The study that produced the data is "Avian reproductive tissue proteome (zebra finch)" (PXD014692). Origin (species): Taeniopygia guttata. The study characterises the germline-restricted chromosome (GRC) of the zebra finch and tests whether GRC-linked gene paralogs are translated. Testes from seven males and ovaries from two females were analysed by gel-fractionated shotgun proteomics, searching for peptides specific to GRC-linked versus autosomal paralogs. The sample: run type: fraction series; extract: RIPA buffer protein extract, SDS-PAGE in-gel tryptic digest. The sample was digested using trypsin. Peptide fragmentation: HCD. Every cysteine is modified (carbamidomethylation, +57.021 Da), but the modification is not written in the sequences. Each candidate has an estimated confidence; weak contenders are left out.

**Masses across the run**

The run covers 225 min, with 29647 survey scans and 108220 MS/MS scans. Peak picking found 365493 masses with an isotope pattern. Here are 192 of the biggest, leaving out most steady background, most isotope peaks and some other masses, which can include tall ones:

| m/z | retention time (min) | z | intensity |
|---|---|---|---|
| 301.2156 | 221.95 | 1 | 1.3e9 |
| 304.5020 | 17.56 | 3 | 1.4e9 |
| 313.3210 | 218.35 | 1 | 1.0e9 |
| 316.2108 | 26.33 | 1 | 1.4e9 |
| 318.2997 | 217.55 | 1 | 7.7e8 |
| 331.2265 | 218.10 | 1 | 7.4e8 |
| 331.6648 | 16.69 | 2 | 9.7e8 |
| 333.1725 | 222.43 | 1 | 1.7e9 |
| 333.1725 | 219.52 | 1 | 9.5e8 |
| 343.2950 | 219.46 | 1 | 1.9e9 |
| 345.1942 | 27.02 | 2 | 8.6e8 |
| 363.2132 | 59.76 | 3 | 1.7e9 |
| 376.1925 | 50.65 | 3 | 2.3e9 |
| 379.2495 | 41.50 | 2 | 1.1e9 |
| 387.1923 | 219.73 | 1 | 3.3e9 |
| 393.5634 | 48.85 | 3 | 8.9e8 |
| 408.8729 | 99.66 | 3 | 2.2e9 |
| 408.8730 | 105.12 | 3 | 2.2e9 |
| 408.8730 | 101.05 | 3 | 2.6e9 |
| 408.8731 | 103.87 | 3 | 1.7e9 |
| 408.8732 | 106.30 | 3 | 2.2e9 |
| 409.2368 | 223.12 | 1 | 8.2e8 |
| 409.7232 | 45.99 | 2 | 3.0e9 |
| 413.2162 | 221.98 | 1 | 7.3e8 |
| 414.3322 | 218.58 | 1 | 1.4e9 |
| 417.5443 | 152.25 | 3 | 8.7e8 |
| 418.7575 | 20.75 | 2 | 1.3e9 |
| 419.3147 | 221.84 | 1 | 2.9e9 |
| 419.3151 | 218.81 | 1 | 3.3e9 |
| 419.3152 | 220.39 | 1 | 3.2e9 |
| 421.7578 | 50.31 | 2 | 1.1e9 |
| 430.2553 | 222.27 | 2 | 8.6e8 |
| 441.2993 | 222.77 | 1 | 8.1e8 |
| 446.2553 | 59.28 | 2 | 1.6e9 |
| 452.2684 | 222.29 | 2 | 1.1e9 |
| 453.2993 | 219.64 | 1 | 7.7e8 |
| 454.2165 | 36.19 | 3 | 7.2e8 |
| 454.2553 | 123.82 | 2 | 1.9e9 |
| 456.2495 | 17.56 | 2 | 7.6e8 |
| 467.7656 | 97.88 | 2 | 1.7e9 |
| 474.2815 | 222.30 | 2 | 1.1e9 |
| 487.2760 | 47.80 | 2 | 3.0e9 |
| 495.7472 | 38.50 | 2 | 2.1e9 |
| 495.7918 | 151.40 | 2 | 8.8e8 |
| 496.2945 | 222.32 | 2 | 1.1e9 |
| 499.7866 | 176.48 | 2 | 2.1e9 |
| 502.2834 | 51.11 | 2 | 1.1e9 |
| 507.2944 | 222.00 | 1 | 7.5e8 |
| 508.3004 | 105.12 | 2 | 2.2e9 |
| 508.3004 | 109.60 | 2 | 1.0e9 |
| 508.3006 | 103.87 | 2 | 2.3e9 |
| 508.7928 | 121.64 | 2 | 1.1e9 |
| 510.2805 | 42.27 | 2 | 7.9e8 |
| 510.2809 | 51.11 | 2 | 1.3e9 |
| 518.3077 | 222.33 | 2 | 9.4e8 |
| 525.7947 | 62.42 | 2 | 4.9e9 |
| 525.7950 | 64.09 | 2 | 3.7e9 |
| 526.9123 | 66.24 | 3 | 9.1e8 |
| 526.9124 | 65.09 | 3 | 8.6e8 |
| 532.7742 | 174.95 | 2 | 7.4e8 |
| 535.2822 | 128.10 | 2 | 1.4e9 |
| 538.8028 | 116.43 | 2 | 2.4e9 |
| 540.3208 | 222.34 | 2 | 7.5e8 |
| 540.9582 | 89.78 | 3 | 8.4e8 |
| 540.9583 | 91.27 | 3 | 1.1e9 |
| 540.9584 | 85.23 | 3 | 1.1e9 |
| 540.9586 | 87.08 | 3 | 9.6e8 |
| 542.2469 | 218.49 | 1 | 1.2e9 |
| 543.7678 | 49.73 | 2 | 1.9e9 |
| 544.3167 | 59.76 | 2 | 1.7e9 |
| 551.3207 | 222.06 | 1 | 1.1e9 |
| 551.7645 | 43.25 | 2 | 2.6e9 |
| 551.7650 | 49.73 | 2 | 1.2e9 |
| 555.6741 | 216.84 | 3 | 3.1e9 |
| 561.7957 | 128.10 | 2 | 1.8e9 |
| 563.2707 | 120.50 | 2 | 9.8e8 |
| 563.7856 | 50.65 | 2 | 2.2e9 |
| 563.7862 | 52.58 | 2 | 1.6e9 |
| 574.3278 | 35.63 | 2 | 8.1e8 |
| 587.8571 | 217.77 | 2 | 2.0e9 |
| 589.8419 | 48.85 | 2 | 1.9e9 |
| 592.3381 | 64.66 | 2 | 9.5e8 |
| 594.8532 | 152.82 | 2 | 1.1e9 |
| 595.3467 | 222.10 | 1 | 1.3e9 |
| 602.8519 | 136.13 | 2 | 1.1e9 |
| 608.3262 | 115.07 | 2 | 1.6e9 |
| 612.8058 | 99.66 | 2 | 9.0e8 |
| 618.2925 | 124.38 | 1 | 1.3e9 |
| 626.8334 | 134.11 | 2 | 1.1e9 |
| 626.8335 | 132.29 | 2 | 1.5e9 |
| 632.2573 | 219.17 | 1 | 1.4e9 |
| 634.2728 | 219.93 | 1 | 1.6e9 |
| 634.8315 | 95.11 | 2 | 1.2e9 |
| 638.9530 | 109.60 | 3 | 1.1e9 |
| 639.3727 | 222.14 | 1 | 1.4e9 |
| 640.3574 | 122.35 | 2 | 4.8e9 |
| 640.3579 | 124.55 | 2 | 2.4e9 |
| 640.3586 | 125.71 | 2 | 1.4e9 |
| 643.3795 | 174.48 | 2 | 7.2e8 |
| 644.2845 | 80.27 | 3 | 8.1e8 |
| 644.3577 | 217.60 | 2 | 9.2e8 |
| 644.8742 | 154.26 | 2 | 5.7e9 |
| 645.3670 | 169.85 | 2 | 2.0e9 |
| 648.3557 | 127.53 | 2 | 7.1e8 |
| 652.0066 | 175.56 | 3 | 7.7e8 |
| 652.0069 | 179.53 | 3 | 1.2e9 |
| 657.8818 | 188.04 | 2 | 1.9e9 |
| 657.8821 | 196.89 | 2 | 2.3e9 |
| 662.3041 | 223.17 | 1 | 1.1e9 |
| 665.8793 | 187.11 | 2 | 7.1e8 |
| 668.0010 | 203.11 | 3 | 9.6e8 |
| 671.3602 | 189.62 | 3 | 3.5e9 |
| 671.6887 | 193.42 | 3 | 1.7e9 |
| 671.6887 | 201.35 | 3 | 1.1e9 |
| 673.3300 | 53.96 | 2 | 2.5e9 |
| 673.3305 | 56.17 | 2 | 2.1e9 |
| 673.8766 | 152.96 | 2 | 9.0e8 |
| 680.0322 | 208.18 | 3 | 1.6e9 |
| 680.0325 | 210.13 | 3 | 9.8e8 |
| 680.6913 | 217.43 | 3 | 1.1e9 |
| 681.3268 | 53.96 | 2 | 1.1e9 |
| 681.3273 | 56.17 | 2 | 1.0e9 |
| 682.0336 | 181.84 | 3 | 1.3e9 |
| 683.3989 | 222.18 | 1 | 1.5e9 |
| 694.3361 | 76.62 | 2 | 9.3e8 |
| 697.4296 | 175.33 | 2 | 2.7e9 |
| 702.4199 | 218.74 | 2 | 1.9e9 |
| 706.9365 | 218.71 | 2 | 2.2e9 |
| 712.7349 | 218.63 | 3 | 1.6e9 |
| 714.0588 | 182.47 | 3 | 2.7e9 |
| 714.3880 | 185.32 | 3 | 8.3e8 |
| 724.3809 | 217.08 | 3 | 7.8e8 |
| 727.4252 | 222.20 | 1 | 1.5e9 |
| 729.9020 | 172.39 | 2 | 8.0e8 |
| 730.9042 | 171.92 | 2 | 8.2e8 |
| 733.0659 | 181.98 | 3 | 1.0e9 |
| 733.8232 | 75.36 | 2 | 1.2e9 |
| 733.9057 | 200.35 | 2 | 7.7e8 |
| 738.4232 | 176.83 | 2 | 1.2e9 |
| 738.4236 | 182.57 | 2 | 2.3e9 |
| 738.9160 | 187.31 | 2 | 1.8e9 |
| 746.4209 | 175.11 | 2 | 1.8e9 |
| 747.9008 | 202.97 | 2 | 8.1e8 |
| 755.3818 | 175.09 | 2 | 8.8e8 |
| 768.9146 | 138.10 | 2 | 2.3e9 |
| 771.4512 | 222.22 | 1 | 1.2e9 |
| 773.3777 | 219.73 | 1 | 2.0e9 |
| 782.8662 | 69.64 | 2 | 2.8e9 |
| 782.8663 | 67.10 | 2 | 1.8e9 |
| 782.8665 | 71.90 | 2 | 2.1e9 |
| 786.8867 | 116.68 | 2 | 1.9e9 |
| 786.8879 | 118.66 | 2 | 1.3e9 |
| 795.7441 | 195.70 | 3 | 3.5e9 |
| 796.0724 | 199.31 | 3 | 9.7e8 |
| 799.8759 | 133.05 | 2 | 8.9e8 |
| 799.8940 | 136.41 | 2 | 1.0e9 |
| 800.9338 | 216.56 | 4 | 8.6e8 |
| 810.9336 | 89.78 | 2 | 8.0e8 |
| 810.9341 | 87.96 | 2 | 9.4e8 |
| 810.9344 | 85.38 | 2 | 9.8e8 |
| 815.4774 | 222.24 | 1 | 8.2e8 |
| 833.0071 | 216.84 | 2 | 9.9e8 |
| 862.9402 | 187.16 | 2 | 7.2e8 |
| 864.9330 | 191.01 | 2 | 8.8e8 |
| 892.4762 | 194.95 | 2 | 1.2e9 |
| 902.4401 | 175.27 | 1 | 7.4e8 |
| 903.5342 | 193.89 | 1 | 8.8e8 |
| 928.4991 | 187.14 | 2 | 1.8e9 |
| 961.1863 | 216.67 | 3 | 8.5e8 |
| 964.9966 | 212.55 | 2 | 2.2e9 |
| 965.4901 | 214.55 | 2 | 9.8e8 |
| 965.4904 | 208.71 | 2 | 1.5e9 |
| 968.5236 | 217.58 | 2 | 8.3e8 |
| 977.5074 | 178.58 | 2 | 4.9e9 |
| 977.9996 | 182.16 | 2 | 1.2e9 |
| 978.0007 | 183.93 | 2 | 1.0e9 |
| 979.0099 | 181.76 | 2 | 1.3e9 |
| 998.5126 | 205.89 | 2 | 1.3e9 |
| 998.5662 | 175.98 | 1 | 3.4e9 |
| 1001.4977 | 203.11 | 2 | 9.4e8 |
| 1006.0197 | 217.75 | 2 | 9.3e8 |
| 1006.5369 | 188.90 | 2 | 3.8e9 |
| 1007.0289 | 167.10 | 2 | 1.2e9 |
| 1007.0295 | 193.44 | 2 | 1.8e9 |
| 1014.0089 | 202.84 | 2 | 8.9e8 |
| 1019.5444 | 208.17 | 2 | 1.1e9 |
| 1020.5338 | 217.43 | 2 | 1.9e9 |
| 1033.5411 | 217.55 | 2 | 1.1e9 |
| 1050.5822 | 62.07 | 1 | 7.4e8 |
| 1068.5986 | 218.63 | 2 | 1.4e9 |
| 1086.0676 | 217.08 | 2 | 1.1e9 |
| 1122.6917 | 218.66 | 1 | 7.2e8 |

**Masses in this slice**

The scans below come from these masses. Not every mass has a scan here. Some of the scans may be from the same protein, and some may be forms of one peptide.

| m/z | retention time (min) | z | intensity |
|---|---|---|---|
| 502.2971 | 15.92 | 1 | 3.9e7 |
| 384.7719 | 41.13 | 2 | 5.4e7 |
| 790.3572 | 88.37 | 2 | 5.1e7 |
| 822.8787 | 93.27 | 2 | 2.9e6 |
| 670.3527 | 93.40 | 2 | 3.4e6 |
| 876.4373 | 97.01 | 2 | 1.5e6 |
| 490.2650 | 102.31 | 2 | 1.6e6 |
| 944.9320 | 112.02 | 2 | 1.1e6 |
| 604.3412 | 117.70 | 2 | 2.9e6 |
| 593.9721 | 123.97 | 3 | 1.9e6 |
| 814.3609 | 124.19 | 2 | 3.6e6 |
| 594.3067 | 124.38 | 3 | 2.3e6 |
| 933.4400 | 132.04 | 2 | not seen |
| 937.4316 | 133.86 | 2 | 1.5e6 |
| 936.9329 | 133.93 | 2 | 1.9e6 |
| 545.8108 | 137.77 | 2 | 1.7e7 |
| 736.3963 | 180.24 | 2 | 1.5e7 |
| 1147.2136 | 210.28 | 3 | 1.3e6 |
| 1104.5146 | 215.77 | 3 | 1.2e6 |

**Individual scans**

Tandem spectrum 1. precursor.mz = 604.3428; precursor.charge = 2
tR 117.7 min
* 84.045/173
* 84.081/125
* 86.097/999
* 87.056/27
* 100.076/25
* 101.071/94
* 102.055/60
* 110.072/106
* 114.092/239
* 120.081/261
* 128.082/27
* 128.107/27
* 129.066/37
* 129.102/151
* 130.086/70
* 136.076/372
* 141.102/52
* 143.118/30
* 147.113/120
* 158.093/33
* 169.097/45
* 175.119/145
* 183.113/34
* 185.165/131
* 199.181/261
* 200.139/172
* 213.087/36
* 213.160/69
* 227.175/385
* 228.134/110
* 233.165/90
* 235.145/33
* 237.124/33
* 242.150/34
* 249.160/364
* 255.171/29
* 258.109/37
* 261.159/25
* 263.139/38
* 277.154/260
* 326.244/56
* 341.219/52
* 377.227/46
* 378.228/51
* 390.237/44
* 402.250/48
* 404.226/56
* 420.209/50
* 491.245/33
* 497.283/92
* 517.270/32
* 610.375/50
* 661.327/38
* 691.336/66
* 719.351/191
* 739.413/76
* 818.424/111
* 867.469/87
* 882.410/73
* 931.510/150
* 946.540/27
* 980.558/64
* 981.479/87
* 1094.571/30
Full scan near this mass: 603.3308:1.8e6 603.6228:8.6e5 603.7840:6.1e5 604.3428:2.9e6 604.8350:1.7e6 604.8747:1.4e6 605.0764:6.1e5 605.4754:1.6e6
Interpreted peaks: 175.12 y1, 497.28 y4, 739.41 y6, 867.47 y7, 980.56 y8, 228.13 b2, 341.22 b3, 158.09 y1-NH3, 87.06 a1, 200.14 a2, 84.05 imm E-H2O, 86.10 imm L/I, 101.07 imm Q, 102.06 imm E
Assignment: NLLQEIPQPR
Reliability: very high

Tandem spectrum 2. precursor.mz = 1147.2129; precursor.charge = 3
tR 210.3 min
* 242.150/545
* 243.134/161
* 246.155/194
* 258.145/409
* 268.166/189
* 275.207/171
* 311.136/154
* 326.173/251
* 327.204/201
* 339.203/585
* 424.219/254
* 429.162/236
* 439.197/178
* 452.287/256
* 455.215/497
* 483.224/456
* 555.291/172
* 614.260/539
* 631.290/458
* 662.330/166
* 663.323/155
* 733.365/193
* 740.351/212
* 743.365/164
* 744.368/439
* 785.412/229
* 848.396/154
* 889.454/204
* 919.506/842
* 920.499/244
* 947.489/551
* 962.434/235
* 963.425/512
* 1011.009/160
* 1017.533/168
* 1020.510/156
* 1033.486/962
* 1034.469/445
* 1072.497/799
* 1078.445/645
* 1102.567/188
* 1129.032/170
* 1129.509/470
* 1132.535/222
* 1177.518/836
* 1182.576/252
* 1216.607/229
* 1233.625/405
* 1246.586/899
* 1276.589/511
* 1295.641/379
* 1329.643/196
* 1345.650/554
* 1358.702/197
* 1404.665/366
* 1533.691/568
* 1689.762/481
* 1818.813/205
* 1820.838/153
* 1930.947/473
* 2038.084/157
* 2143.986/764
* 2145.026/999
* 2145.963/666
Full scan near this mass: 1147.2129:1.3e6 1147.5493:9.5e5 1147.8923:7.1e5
Interpreted peaks: 275.21 y2, 733.37 y6, 848.40 y7, 963.43 y8, 1078.45 y9, 1177.52 y10, 1276.59 y11, 1533.69 y13, 1689.76 y15, 1818.81 y16, 2143.99 y19, 1072.50 y19(2+), 1129.03 y20(2+), 258.15 b3, 631.29 b6, 744.37 b7, 1295.64 b11, 483.22 b5-NH3, 614.26 b6-NH3, 2145.03 b19-H2O, 242.15 int. IQ, 311.14 int. FY, 326.17 int. PEV, 327.20 int. QVV, 424.22 int. FYI, 439.20 int. QFY, 455.22 int. PEVE
Assignment: SGIQNMLQFYIPEVEGVEQVVDDDDDVEKK at M+1
Reliability: very high

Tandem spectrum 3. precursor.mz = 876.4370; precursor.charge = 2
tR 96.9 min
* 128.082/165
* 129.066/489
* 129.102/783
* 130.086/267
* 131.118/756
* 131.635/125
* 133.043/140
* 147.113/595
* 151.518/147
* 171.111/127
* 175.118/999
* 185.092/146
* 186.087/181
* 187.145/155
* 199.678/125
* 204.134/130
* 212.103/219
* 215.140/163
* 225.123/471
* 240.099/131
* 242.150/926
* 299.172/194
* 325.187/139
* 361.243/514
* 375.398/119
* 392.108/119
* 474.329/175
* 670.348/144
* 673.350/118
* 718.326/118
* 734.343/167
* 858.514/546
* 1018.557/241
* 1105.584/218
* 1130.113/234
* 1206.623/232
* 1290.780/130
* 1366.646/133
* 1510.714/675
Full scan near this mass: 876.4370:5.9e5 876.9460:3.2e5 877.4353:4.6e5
Interpreted peaks: 147.11 y1, 361.24 y3, 474.33 y4, 858.51 y8, 1018.56 y9, 1105.58 y10, 1206.62 y11, 1366.65 y12, 1510.71 y14, 242.15 b2, 299.17 b3, 129.10 y1-H2O, 130.09 y1-NH3, 225.12 b2-NH3, 185.09 int. PS, 186.09 int. QG, 187.15 int. IT-CO, 215.14 int. IT, 133.04 imm C(cam)
Assignment: LQGSCTSCPSSLITLK
Reliability: very high

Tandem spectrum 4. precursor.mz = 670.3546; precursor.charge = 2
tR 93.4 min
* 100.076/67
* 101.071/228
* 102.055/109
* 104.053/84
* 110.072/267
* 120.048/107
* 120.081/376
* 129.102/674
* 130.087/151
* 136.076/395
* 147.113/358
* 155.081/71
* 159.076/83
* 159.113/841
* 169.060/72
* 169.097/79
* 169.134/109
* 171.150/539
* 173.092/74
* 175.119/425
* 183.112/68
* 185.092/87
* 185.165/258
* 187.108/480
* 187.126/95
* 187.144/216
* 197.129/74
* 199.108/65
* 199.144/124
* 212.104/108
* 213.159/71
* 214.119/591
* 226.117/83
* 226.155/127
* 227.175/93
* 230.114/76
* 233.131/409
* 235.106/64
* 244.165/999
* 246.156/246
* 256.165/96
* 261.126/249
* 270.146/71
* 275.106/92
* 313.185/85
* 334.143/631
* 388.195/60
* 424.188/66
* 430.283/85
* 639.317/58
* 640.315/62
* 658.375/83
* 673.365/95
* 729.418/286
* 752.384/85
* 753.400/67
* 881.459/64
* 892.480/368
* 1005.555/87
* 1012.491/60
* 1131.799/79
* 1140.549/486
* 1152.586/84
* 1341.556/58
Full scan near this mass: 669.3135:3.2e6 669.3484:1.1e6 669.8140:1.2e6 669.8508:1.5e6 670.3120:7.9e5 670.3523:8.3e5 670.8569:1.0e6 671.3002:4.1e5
Interpreted peaks: 147.11 y1, 244.17 y2, 658.38 y6, 729.42 y7, 892.48 y8, 1005.56 y9, 1152.59 y10, 187.11 b2, 334.14 b3, 129.10 y1-H2O, 130.09 y1-NH3, 226.16 y2-H2O, 169.10 b2-H2O, 270.15 b3-CH4SO, 159.11 a2, 424.19 int. M[Oxidation]LY, 102.06 imm E, 104.05 imm M, 136.08 imm Y
Assignment: SVM[Oxidation]LYAAETIPK at M+1
Reliability: very high

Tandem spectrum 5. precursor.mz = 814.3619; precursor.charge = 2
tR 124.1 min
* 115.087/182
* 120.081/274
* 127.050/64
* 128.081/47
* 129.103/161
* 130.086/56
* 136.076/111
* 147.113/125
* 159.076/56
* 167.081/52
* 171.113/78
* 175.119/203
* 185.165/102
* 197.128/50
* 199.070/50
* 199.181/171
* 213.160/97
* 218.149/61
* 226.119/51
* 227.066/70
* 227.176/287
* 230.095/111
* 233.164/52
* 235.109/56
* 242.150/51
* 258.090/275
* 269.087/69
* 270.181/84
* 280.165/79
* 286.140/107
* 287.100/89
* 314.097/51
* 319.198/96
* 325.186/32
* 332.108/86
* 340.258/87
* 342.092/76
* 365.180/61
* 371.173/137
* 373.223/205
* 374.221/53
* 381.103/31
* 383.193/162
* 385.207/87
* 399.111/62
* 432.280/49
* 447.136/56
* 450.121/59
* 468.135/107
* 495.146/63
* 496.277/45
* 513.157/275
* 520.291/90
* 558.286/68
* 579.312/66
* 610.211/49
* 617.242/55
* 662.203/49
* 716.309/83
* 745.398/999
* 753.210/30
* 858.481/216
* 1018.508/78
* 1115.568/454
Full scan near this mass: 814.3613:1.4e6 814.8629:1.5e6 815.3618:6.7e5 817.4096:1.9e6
Interpreted peaks: 175.12 y1, 373.22 y3, 520.29 y4, 745.40 y6, 858.48 y7, 1018.51 y8, 1115.57 y9, 558.29 y9(2+), 227.07 b2, 342.09 b3, 399.11 b4, 513.16 b5, 610.21 b6, 381.10 b4-H2O, 495.15 b5-H2O, 753.21 b7-NH3, 199.07 a2, 314.10 a3, 226.12 int. PQ, 230.10 int. PC-CO, 258.09 int. PC, 287.10 int. DGN, 371.17 int. PCL, 120.08 imm F
Assignment: [Gln->pyro-Glu]-QDDGNPCLPQFPTR
Reliability: very high

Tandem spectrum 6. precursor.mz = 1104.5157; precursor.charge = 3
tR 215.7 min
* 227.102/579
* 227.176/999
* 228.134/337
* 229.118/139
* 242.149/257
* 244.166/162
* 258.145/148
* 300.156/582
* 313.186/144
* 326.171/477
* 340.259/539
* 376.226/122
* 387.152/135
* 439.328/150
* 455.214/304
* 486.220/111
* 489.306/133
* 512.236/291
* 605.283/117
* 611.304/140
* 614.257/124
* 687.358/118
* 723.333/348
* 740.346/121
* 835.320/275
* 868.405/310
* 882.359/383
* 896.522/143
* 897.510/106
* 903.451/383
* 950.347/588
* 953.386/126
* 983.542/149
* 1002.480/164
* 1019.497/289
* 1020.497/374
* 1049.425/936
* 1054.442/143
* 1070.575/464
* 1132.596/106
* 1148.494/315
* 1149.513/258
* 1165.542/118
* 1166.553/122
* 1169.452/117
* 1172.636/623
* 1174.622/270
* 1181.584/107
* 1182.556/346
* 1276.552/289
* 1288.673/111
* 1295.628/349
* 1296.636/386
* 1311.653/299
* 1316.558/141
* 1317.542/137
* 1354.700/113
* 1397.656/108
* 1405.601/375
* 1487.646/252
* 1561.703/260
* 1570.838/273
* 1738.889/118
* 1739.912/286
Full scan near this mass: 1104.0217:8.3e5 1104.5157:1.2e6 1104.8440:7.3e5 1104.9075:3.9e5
Interpreted peaks: 605.28 y5, 835.32 y7, 950.35 y8, 1049.43 y9, 1148.49 y10, 1276.55 y11, 1405.60 y12, 1561.70 y14, 258.15 b3, 1019.50 b9, 1182.56 b10, 1295.63 b11, 1487.65 y13-NH3, 1397.66 y24-NH3(2+), 614.26 b6-NH3, 1002.48 b9-NH3, 1165.54 b10-NH3, 326.17 int. PEV, 455.21 int. PEVE, 512.24 int. PEVEG, 611.30 int. PEVEGV, 1020.50 b9+i, 1166.55 b10-NH3+i, 1296.64 b11+i
Assignment: SGIQNMLQFYIPEVEGVEQVVDDDDDVEK at M+1
Reliability: high

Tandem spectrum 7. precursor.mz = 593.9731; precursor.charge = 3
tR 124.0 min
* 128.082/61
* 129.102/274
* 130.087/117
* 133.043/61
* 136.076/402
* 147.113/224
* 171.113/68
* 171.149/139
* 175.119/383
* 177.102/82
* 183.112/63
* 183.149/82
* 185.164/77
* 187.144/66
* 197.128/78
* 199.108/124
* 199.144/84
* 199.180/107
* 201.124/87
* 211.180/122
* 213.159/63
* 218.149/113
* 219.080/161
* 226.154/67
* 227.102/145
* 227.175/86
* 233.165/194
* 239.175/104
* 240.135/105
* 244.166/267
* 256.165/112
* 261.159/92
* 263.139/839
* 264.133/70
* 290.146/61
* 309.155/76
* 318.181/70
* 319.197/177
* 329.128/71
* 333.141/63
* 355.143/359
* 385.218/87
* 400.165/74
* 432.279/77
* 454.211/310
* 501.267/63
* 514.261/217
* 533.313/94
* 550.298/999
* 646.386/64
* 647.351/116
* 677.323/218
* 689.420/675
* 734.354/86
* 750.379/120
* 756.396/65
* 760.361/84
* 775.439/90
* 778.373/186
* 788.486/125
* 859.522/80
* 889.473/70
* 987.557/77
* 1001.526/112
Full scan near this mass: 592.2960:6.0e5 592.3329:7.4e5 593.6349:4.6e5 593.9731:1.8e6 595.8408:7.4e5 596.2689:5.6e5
Interpreted peaks: 147.11 y1, 244.17 y2, 533.31 y5, 646.39 y6, 775.44 y7, 1001.53 y9, 501.27 y9(2+), 385.22 b3, 514.26 b4, 677.32 b5, 778.37 b6, 129.10 y1-H2O, 130.09 y1-NH3, 226.15 y2-H2O, 760.36 b6-H2O, 750.38 a6, 256.17 int. IAA, 136.08 imm Y
Assignment: RLDEYTPEEIAAFPK at M+1
Reliability: very high

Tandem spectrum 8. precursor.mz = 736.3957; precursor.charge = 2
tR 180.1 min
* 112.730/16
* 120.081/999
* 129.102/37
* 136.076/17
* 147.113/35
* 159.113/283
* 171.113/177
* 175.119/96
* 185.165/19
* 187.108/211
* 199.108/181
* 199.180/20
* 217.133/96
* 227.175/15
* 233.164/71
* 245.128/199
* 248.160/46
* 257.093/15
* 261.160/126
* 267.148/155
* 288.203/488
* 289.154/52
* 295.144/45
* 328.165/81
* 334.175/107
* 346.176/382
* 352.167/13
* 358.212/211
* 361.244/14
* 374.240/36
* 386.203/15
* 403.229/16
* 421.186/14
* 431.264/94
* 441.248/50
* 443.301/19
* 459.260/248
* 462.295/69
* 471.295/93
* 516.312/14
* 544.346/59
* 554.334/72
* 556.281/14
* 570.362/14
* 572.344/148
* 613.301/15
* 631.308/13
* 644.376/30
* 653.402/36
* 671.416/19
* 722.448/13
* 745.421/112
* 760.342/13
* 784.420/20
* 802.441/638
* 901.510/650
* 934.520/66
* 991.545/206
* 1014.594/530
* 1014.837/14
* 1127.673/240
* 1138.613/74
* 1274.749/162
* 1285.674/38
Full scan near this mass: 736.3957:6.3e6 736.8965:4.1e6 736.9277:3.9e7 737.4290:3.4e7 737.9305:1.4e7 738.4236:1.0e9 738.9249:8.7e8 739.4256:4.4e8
Interpreted peaks: 147.11 y1, 248.16 y2, 361.24 y3, 462.30 y4, 722.45 y6, 934.52 y8, 991.55 y9, 1138.61 y10, 1285.67 y11, 187.11 b2, 334.18 b3, 129.10 y1-H2O, 159.11 a2, 352.17 int. FFG, 120.08 imm F
Assignment: SVFFGPDFITITK
Reliability: very high
Further peaks fit a co-eluting peptide: TPFLLVGTQIDLR (2+, m/z 736.93): 175.12 y1, 199.11 b2, 288.20 y2, 346.18 b3, 403.23 y3, 459.26 b4, 516.31 y4, 572.34 b5, 644.38 y5, 671.42 b6, 745.42 y6, 802.44 y7, 901.51 y8, 1014.59 y9, 1127.67 y10, 1274.75 y11

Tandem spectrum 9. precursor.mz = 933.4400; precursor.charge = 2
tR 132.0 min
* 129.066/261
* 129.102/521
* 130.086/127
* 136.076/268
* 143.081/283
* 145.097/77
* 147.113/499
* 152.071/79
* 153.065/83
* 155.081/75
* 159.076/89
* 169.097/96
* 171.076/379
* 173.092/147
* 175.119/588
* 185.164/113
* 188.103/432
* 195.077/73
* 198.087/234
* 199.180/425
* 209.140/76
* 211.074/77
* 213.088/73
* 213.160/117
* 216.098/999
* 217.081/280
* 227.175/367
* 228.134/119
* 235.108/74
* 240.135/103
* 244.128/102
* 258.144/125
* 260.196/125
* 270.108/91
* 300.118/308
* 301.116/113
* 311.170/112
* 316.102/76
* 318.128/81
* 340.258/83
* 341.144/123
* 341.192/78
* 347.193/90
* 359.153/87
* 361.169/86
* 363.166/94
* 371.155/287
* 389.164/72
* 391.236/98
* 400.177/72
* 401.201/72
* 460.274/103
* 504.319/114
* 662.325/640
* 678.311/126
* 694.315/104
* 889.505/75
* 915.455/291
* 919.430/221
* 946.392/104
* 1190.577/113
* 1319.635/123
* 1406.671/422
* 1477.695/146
Interpreted peaks: 147.11 y1, 260.20 y2, 391.24 y3, 504.32 y4, 1319.64 y11, 1406.67 y12, 1477.70 y13, 217.08 b2, 318.13 b3, 389.16 b4, 129.10 y1-H2O, 130.09 y1-NH3, 300.12 b3-H2O, 371.16 b4-H2O, 361.17 a4, 244.13 int. TAA, 359.15 int. DTAA
Assignment: TDTAASEEDDEVVLMIK
Reliability: very high

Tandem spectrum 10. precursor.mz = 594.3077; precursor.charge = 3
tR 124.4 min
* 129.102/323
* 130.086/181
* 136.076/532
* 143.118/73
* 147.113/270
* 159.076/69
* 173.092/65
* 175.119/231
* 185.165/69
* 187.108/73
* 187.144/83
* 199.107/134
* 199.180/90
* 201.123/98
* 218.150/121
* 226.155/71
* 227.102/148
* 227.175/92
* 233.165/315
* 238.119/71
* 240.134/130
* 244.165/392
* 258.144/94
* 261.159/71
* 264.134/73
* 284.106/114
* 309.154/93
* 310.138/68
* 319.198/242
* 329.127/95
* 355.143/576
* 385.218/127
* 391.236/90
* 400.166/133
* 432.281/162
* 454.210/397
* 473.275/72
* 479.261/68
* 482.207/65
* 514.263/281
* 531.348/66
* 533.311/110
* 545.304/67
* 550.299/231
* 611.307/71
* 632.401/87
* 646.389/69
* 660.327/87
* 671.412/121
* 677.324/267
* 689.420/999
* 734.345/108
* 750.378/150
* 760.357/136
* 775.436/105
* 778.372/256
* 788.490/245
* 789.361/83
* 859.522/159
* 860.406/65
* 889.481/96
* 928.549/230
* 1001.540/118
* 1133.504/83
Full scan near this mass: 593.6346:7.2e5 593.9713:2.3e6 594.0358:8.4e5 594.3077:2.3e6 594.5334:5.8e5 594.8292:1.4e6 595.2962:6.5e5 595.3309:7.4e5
Interpreted peaks: 147.11 y1, 244.17 y2, 391.24 y3, 533.31 y5, 646.39 y6, 775.44 y7, 1001.54 y9, 385.22 b3, 514.26 b4, 677.32 b5, 778.37 b6, 1133.50 b9, 129.10 y1-H2O, 130.09 y1-NH3, 226.16 y2-H2O, 760.36 b6-H2O, 750.38 a6, 611.31 int. PEEIAA, 136.08 imm Y
Assignment: RLDEYTPEEIAAFPK at M+2
Reliability: very high

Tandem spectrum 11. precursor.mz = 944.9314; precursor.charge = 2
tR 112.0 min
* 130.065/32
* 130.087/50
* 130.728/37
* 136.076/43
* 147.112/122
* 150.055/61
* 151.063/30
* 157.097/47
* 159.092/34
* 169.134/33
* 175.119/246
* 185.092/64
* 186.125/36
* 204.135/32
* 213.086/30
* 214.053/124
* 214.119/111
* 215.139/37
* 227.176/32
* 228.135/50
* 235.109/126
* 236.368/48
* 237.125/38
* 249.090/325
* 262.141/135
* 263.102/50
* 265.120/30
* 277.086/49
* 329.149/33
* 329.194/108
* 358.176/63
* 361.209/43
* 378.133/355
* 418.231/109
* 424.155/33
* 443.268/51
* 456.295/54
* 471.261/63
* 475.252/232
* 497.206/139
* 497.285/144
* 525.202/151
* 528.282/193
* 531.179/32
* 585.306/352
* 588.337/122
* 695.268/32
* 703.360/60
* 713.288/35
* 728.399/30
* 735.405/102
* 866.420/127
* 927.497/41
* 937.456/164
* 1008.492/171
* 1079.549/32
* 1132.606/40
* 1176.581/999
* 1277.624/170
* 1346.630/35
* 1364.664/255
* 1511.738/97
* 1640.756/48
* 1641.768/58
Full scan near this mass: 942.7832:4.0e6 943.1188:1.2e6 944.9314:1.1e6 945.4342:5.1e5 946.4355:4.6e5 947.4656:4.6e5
Interpreted peaks: 175.12 y1, 456.30 y4, 703.36 y6, 866.42 y7, 937.46 y8, 1008.49 y9, 1176.58 y11, 1277.62 y12, 1364.66 y13, 1511.74 y14, 1640.76 y15, 249.09 b2, 378.13 b3, 525.20 b4, 713.29 b6, 185.09 b2-CH4SO, 695.27 b6-H2O, 497.21 a4, 214.12 int. AAA, 235.11 int. FS, 277.09 int. M[Oxidation]E, 424.16 int. M[Oxidation]EF, 136.08 imm Y, 1641.77 y15+i
Assignment: TM[Oxidation]EFSTPAAAYCSPLAR
Reliability: very high

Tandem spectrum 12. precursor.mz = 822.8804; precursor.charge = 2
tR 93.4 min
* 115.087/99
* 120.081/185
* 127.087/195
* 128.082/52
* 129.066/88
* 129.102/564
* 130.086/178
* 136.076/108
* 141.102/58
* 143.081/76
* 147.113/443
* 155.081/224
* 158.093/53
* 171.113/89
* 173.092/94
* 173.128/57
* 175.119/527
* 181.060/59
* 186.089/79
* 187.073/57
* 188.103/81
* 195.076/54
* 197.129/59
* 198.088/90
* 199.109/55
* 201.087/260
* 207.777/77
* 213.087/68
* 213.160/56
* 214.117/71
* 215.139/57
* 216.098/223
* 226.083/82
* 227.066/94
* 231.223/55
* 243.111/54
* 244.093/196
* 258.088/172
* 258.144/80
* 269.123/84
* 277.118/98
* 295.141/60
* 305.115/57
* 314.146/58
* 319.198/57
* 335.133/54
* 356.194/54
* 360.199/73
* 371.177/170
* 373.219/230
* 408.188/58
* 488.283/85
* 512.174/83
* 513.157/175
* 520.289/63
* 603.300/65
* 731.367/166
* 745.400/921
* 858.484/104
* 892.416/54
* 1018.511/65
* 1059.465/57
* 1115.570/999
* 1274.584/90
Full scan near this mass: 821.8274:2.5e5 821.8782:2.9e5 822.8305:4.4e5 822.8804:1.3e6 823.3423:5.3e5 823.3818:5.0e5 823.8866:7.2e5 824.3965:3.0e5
Against scan 5, the neutral mass is about 17.04 Da heavier. The peaks in common include scan 5's y1, y3, y4, y6, y7, y8 and y9.
Interpreted peaks: 175.12 y1, 373.22 y3, 520.29 y4, 745.40 y6, 858.48 y7, 1018.51 y8, 1115.57 y9, 244.09 b2, 158.09 y1-NH3, 356.19 y3-NH3, 226.08 b2-H2O, 227.07 b2-NH3, 512.17 b5-H2O, 513.16 b5-NH3, 216.10 a2, 171.11 int. PT-CO, 199.11 int. PT, 269.12 int. GNP, 371.18 int. PCL, 120.08 imm F
Assignment: QDDGNPCLPQFPTR
Reliability: high

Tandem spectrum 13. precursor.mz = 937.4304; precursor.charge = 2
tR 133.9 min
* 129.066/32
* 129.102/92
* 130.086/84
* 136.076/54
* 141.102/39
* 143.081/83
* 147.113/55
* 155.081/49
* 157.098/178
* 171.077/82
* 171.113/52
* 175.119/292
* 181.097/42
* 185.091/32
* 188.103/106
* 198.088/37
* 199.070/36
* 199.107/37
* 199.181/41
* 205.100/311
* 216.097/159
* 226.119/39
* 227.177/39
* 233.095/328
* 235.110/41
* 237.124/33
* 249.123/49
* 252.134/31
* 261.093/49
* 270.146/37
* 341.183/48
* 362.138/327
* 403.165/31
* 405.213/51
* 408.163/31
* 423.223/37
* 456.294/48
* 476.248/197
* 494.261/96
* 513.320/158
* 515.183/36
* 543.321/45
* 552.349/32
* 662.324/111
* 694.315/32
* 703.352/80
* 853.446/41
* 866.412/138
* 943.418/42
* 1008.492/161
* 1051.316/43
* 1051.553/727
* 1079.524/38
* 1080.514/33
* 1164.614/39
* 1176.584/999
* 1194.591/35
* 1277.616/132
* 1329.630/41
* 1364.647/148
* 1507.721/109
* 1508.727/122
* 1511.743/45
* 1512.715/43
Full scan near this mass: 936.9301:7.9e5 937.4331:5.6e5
Interpreted peaks: 175.12 y1, 456.29 y4, 543.32 y5, 703.35 y6, 866.41 y7, 1008.49 y9, 1079.52 y10, 1176.58 y11, 1277.62 y12, 1364.65 y13, 1511.74 y14, 233.10 b2, 362.14 b3, 205.10 a2, 143.08 int. AA, 157.10 int. SP-CO, 171.11 int. TP-CO, 181.10 int. TP-H2O, 185.09 int. SP, 199.11 int. TP, 235.11 int. FS, 252.13 int. TPA-H2O, 270.15 int. TPA, 341.18 int. TPAA, 136.08 imm Y
Assignment: TMEFSTPAAAYCSPLAR at M+1
Reliability: very high

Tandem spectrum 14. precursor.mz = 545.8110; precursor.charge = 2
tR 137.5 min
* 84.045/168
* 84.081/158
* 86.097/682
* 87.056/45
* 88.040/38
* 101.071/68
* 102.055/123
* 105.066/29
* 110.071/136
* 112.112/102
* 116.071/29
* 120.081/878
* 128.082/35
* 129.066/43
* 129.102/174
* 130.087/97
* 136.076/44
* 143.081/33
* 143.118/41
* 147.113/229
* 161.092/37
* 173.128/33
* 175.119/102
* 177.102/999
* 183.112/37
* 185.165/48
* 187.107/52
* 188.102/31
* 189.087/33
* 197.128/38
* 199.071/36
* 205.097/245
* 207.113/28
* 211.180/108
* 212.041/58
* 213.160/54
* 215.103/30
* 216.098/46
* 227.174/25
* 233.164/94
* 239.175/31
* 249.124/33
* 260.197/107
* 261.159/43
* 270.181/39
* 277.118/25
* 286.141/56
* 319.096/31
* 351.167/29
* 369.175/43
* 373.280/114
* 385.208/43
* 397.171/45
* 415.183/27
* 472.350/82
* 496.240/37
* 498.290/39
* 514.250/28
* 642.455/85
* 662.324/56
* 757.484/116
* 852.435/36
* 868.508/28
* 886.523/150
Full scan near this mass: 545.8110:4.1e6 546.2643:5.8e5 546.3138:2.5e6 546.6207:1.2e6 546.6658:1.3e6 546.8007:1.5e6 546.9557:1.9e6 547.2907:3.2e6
Interpreted peaks: 147.11 y1, 260.20 y2, 373.28 y3, 472.35 y4, 642.46 y6, 757.48 y7, 886.52 y8, 205.10 b2, 129.10 y1-H2O, 130.09 y1-NH3, 868.51 y8-H2O, 177.10 a2, 185.17 int. IV-CO, 213.16 int. IV, 227.17 int. LL, 249.12 int. FE-CO, 270.18 int. GIV, 277.12 int. FE, 286.14 int. DGI, 385.21 int. DGIV, 415.18 int. EDGI, 84.05 imm E-H2O, 84.08 imm K-NH3, 86.10 imm L/I, 88.04 imm D, 102.06 imm E, 120.08 imm F
Assignment: GFEDGIVLLK
Reliability: very high

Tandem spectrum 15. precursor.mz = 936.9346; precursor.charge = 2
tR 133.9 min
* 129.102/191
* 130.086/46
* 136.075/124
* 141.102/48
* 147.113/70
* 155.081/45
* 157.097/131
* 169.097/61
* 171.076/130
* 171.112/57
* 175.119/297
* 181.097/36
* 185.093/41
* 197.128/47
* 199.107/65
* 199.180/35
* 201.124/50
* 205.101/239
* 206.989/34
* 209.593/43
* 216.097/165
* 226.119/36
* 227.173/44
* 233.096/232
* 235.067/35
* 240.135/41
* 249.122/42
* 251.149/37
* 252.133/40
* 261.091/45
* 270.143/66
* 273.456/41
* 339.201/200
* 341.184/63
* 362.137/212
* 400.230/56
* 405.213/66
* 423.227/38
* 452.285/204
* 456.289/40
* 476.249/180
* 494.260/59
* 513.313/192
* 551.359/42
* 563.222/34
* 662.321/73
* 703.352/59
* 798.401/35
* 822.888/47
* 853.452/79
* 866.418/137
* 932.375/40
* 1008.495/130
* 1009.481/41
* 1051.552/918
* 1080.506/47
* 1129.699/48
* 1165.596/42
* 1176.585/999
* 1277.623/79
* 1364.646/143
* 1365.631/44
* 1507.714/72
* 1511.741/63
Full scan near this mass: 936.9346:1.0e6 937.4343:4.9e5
Against scan 11, this peptide measures about 15.99 Da lighter. The peaks in common include scan 11's y4, y6, y7, y9, y11, y12, y13 and y14. Shifted by that mass: that scan's b2 to 233.10, b3 to 362.14.
Interpreted peaks: 175.12 y1, 456.29 y4, 703.35 y6, 866.42 y7, 1008.50 y9, 1176.59 y11, 1277.62 y12, 1364.65 y13, 1511.74 y14, 233.10 b2, 362.14 b3, 205.10 a2, 240.14 int. PAA, 252.13 int. TPA-H2O, 270.14 int. TPA, 341.18 int. TPAA, 136.08 imm Y
Assignment: TMEFSTPAAAYCSPLAR
Reliability: very high

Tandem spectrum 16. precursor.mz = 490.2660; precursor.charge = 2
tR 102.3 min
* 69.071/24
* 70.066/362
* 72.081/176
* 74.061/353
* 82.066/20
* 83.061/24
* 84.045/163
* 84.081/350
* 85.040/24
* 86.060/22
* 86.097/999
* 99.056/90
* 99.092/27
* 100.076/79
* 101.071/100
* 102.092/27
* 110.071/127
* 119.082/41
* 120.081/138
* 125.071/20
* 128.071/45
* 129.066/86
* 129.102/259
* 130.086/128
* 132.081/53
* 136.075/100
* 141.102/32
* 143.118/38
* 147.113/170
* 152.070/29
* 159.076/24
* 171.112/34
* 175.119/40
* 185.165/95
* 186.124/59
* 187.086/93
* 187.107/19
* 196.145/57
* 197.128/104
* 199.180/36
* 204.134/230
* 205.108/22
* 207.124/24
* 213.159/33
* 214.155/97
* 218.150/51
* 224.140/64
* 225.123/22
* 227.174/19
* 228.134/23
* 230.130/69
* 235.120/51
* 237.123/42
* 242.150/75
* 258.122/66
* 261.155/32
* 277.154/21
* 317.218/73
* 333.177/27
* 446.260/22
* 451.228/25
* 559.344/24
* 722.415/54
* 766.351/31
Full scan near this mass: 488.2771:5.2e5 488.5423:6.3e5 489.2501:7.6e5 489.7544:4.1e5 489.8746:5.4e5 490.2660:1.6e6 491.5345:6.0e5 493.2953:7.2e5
Interpreted peaks: 147.11 y1, 218.15 y2, 333.18 y3, 446.26 y4, 559.34 y5, 722.42 y6, 258.12 b2, 129.10 y1-H2O, 130.09 y1-NH3, 230.13 a2, 84.08 imm K-NH3, 86.10 imm L/I, 136.08 imm Y
Assignment: AWYLLDAK
Reliability: very high

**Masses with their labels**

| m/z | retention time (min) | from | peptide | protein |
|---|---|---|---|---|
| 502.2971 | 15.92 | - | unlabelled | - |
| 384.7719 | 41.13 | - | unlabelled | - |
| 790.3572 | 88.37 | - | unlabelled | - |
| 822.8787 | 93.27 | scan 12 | QDDGNPCLPQFPTR | SRP19 |
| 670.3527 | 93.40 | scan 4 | SVM[Oxidation]LYAAETIPK at M+1 | SRP19 |
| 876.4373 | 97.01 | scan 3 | LQGSCTSCPSSLITLK | NFU1 |
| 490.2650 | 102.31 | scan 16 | AWYLLDAK | MRPL13 |
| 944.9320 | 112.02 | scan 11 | TM[Oxidation]EFSTPAAAYCSPLAR | NFU1 |
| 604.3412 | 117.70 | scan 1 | NLLQEIPQPR | MRPL13 |
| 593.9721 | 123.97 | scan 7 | RLDEYTPEEIAAFPK at M+1 | MRPL13 |
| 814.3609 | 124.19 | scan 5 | [Gln->pyro-Glu]-QDDGNPCLPQFPTR | SRP19 |
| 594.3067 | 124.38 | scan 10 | RLDEYTPEEIAAFPK at M+2 | MRPL13 |
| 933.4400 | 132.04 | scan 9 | TDTAASEEDDEVVLMIK | NFU1 |
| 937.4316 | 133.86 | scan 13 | TMEFSTPAAAYCSPLAR at M+1 | NFU1 |
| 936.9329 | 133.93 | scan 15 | TMEFSTPAAAYCSPLAR | NFU1 |
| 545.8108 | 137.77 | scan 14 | GFEDGIVLLK | NFU1 |
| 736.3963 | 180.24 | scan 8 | SVFFGPDFITITK | NFU1 |
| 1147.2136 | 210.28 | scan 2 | SGIQNMLQFYIPEVEGVEQVVDDDDDVEKK at M+1 | NFU1 |
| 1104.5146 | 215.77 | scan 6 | SGIQNMLQFYIPEVEGVEQVVDDDDDVEK at M+1 | NFU1 |

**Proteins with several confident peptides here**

- Scans 1, 7, 10 and 16: 3 peptides of Large ribosomal subunit protein uL13m (MRPL13, H0ZQ73). These scans cover residues 17-24, 138-147 and 152-166 of its 177 residues.
- Scans 2, 3, 6, 8, 9, 11, 13, 14 and 15: 7 peptides of NFU1 iron-sulfur cluster scaffold homolog, mitochondrial (NFU1, H0Z0A9). These scans cover residues 81-97, 107-119, 155-171 and 193-248 of its 252 residues.
- Scans 4, 5 and 12: 2 peptides of Signal recognition particle 19 kDa protein (SRP19, A0A674GVB2). These scans cover residues 90-103 and 105-116 of its 148 residues.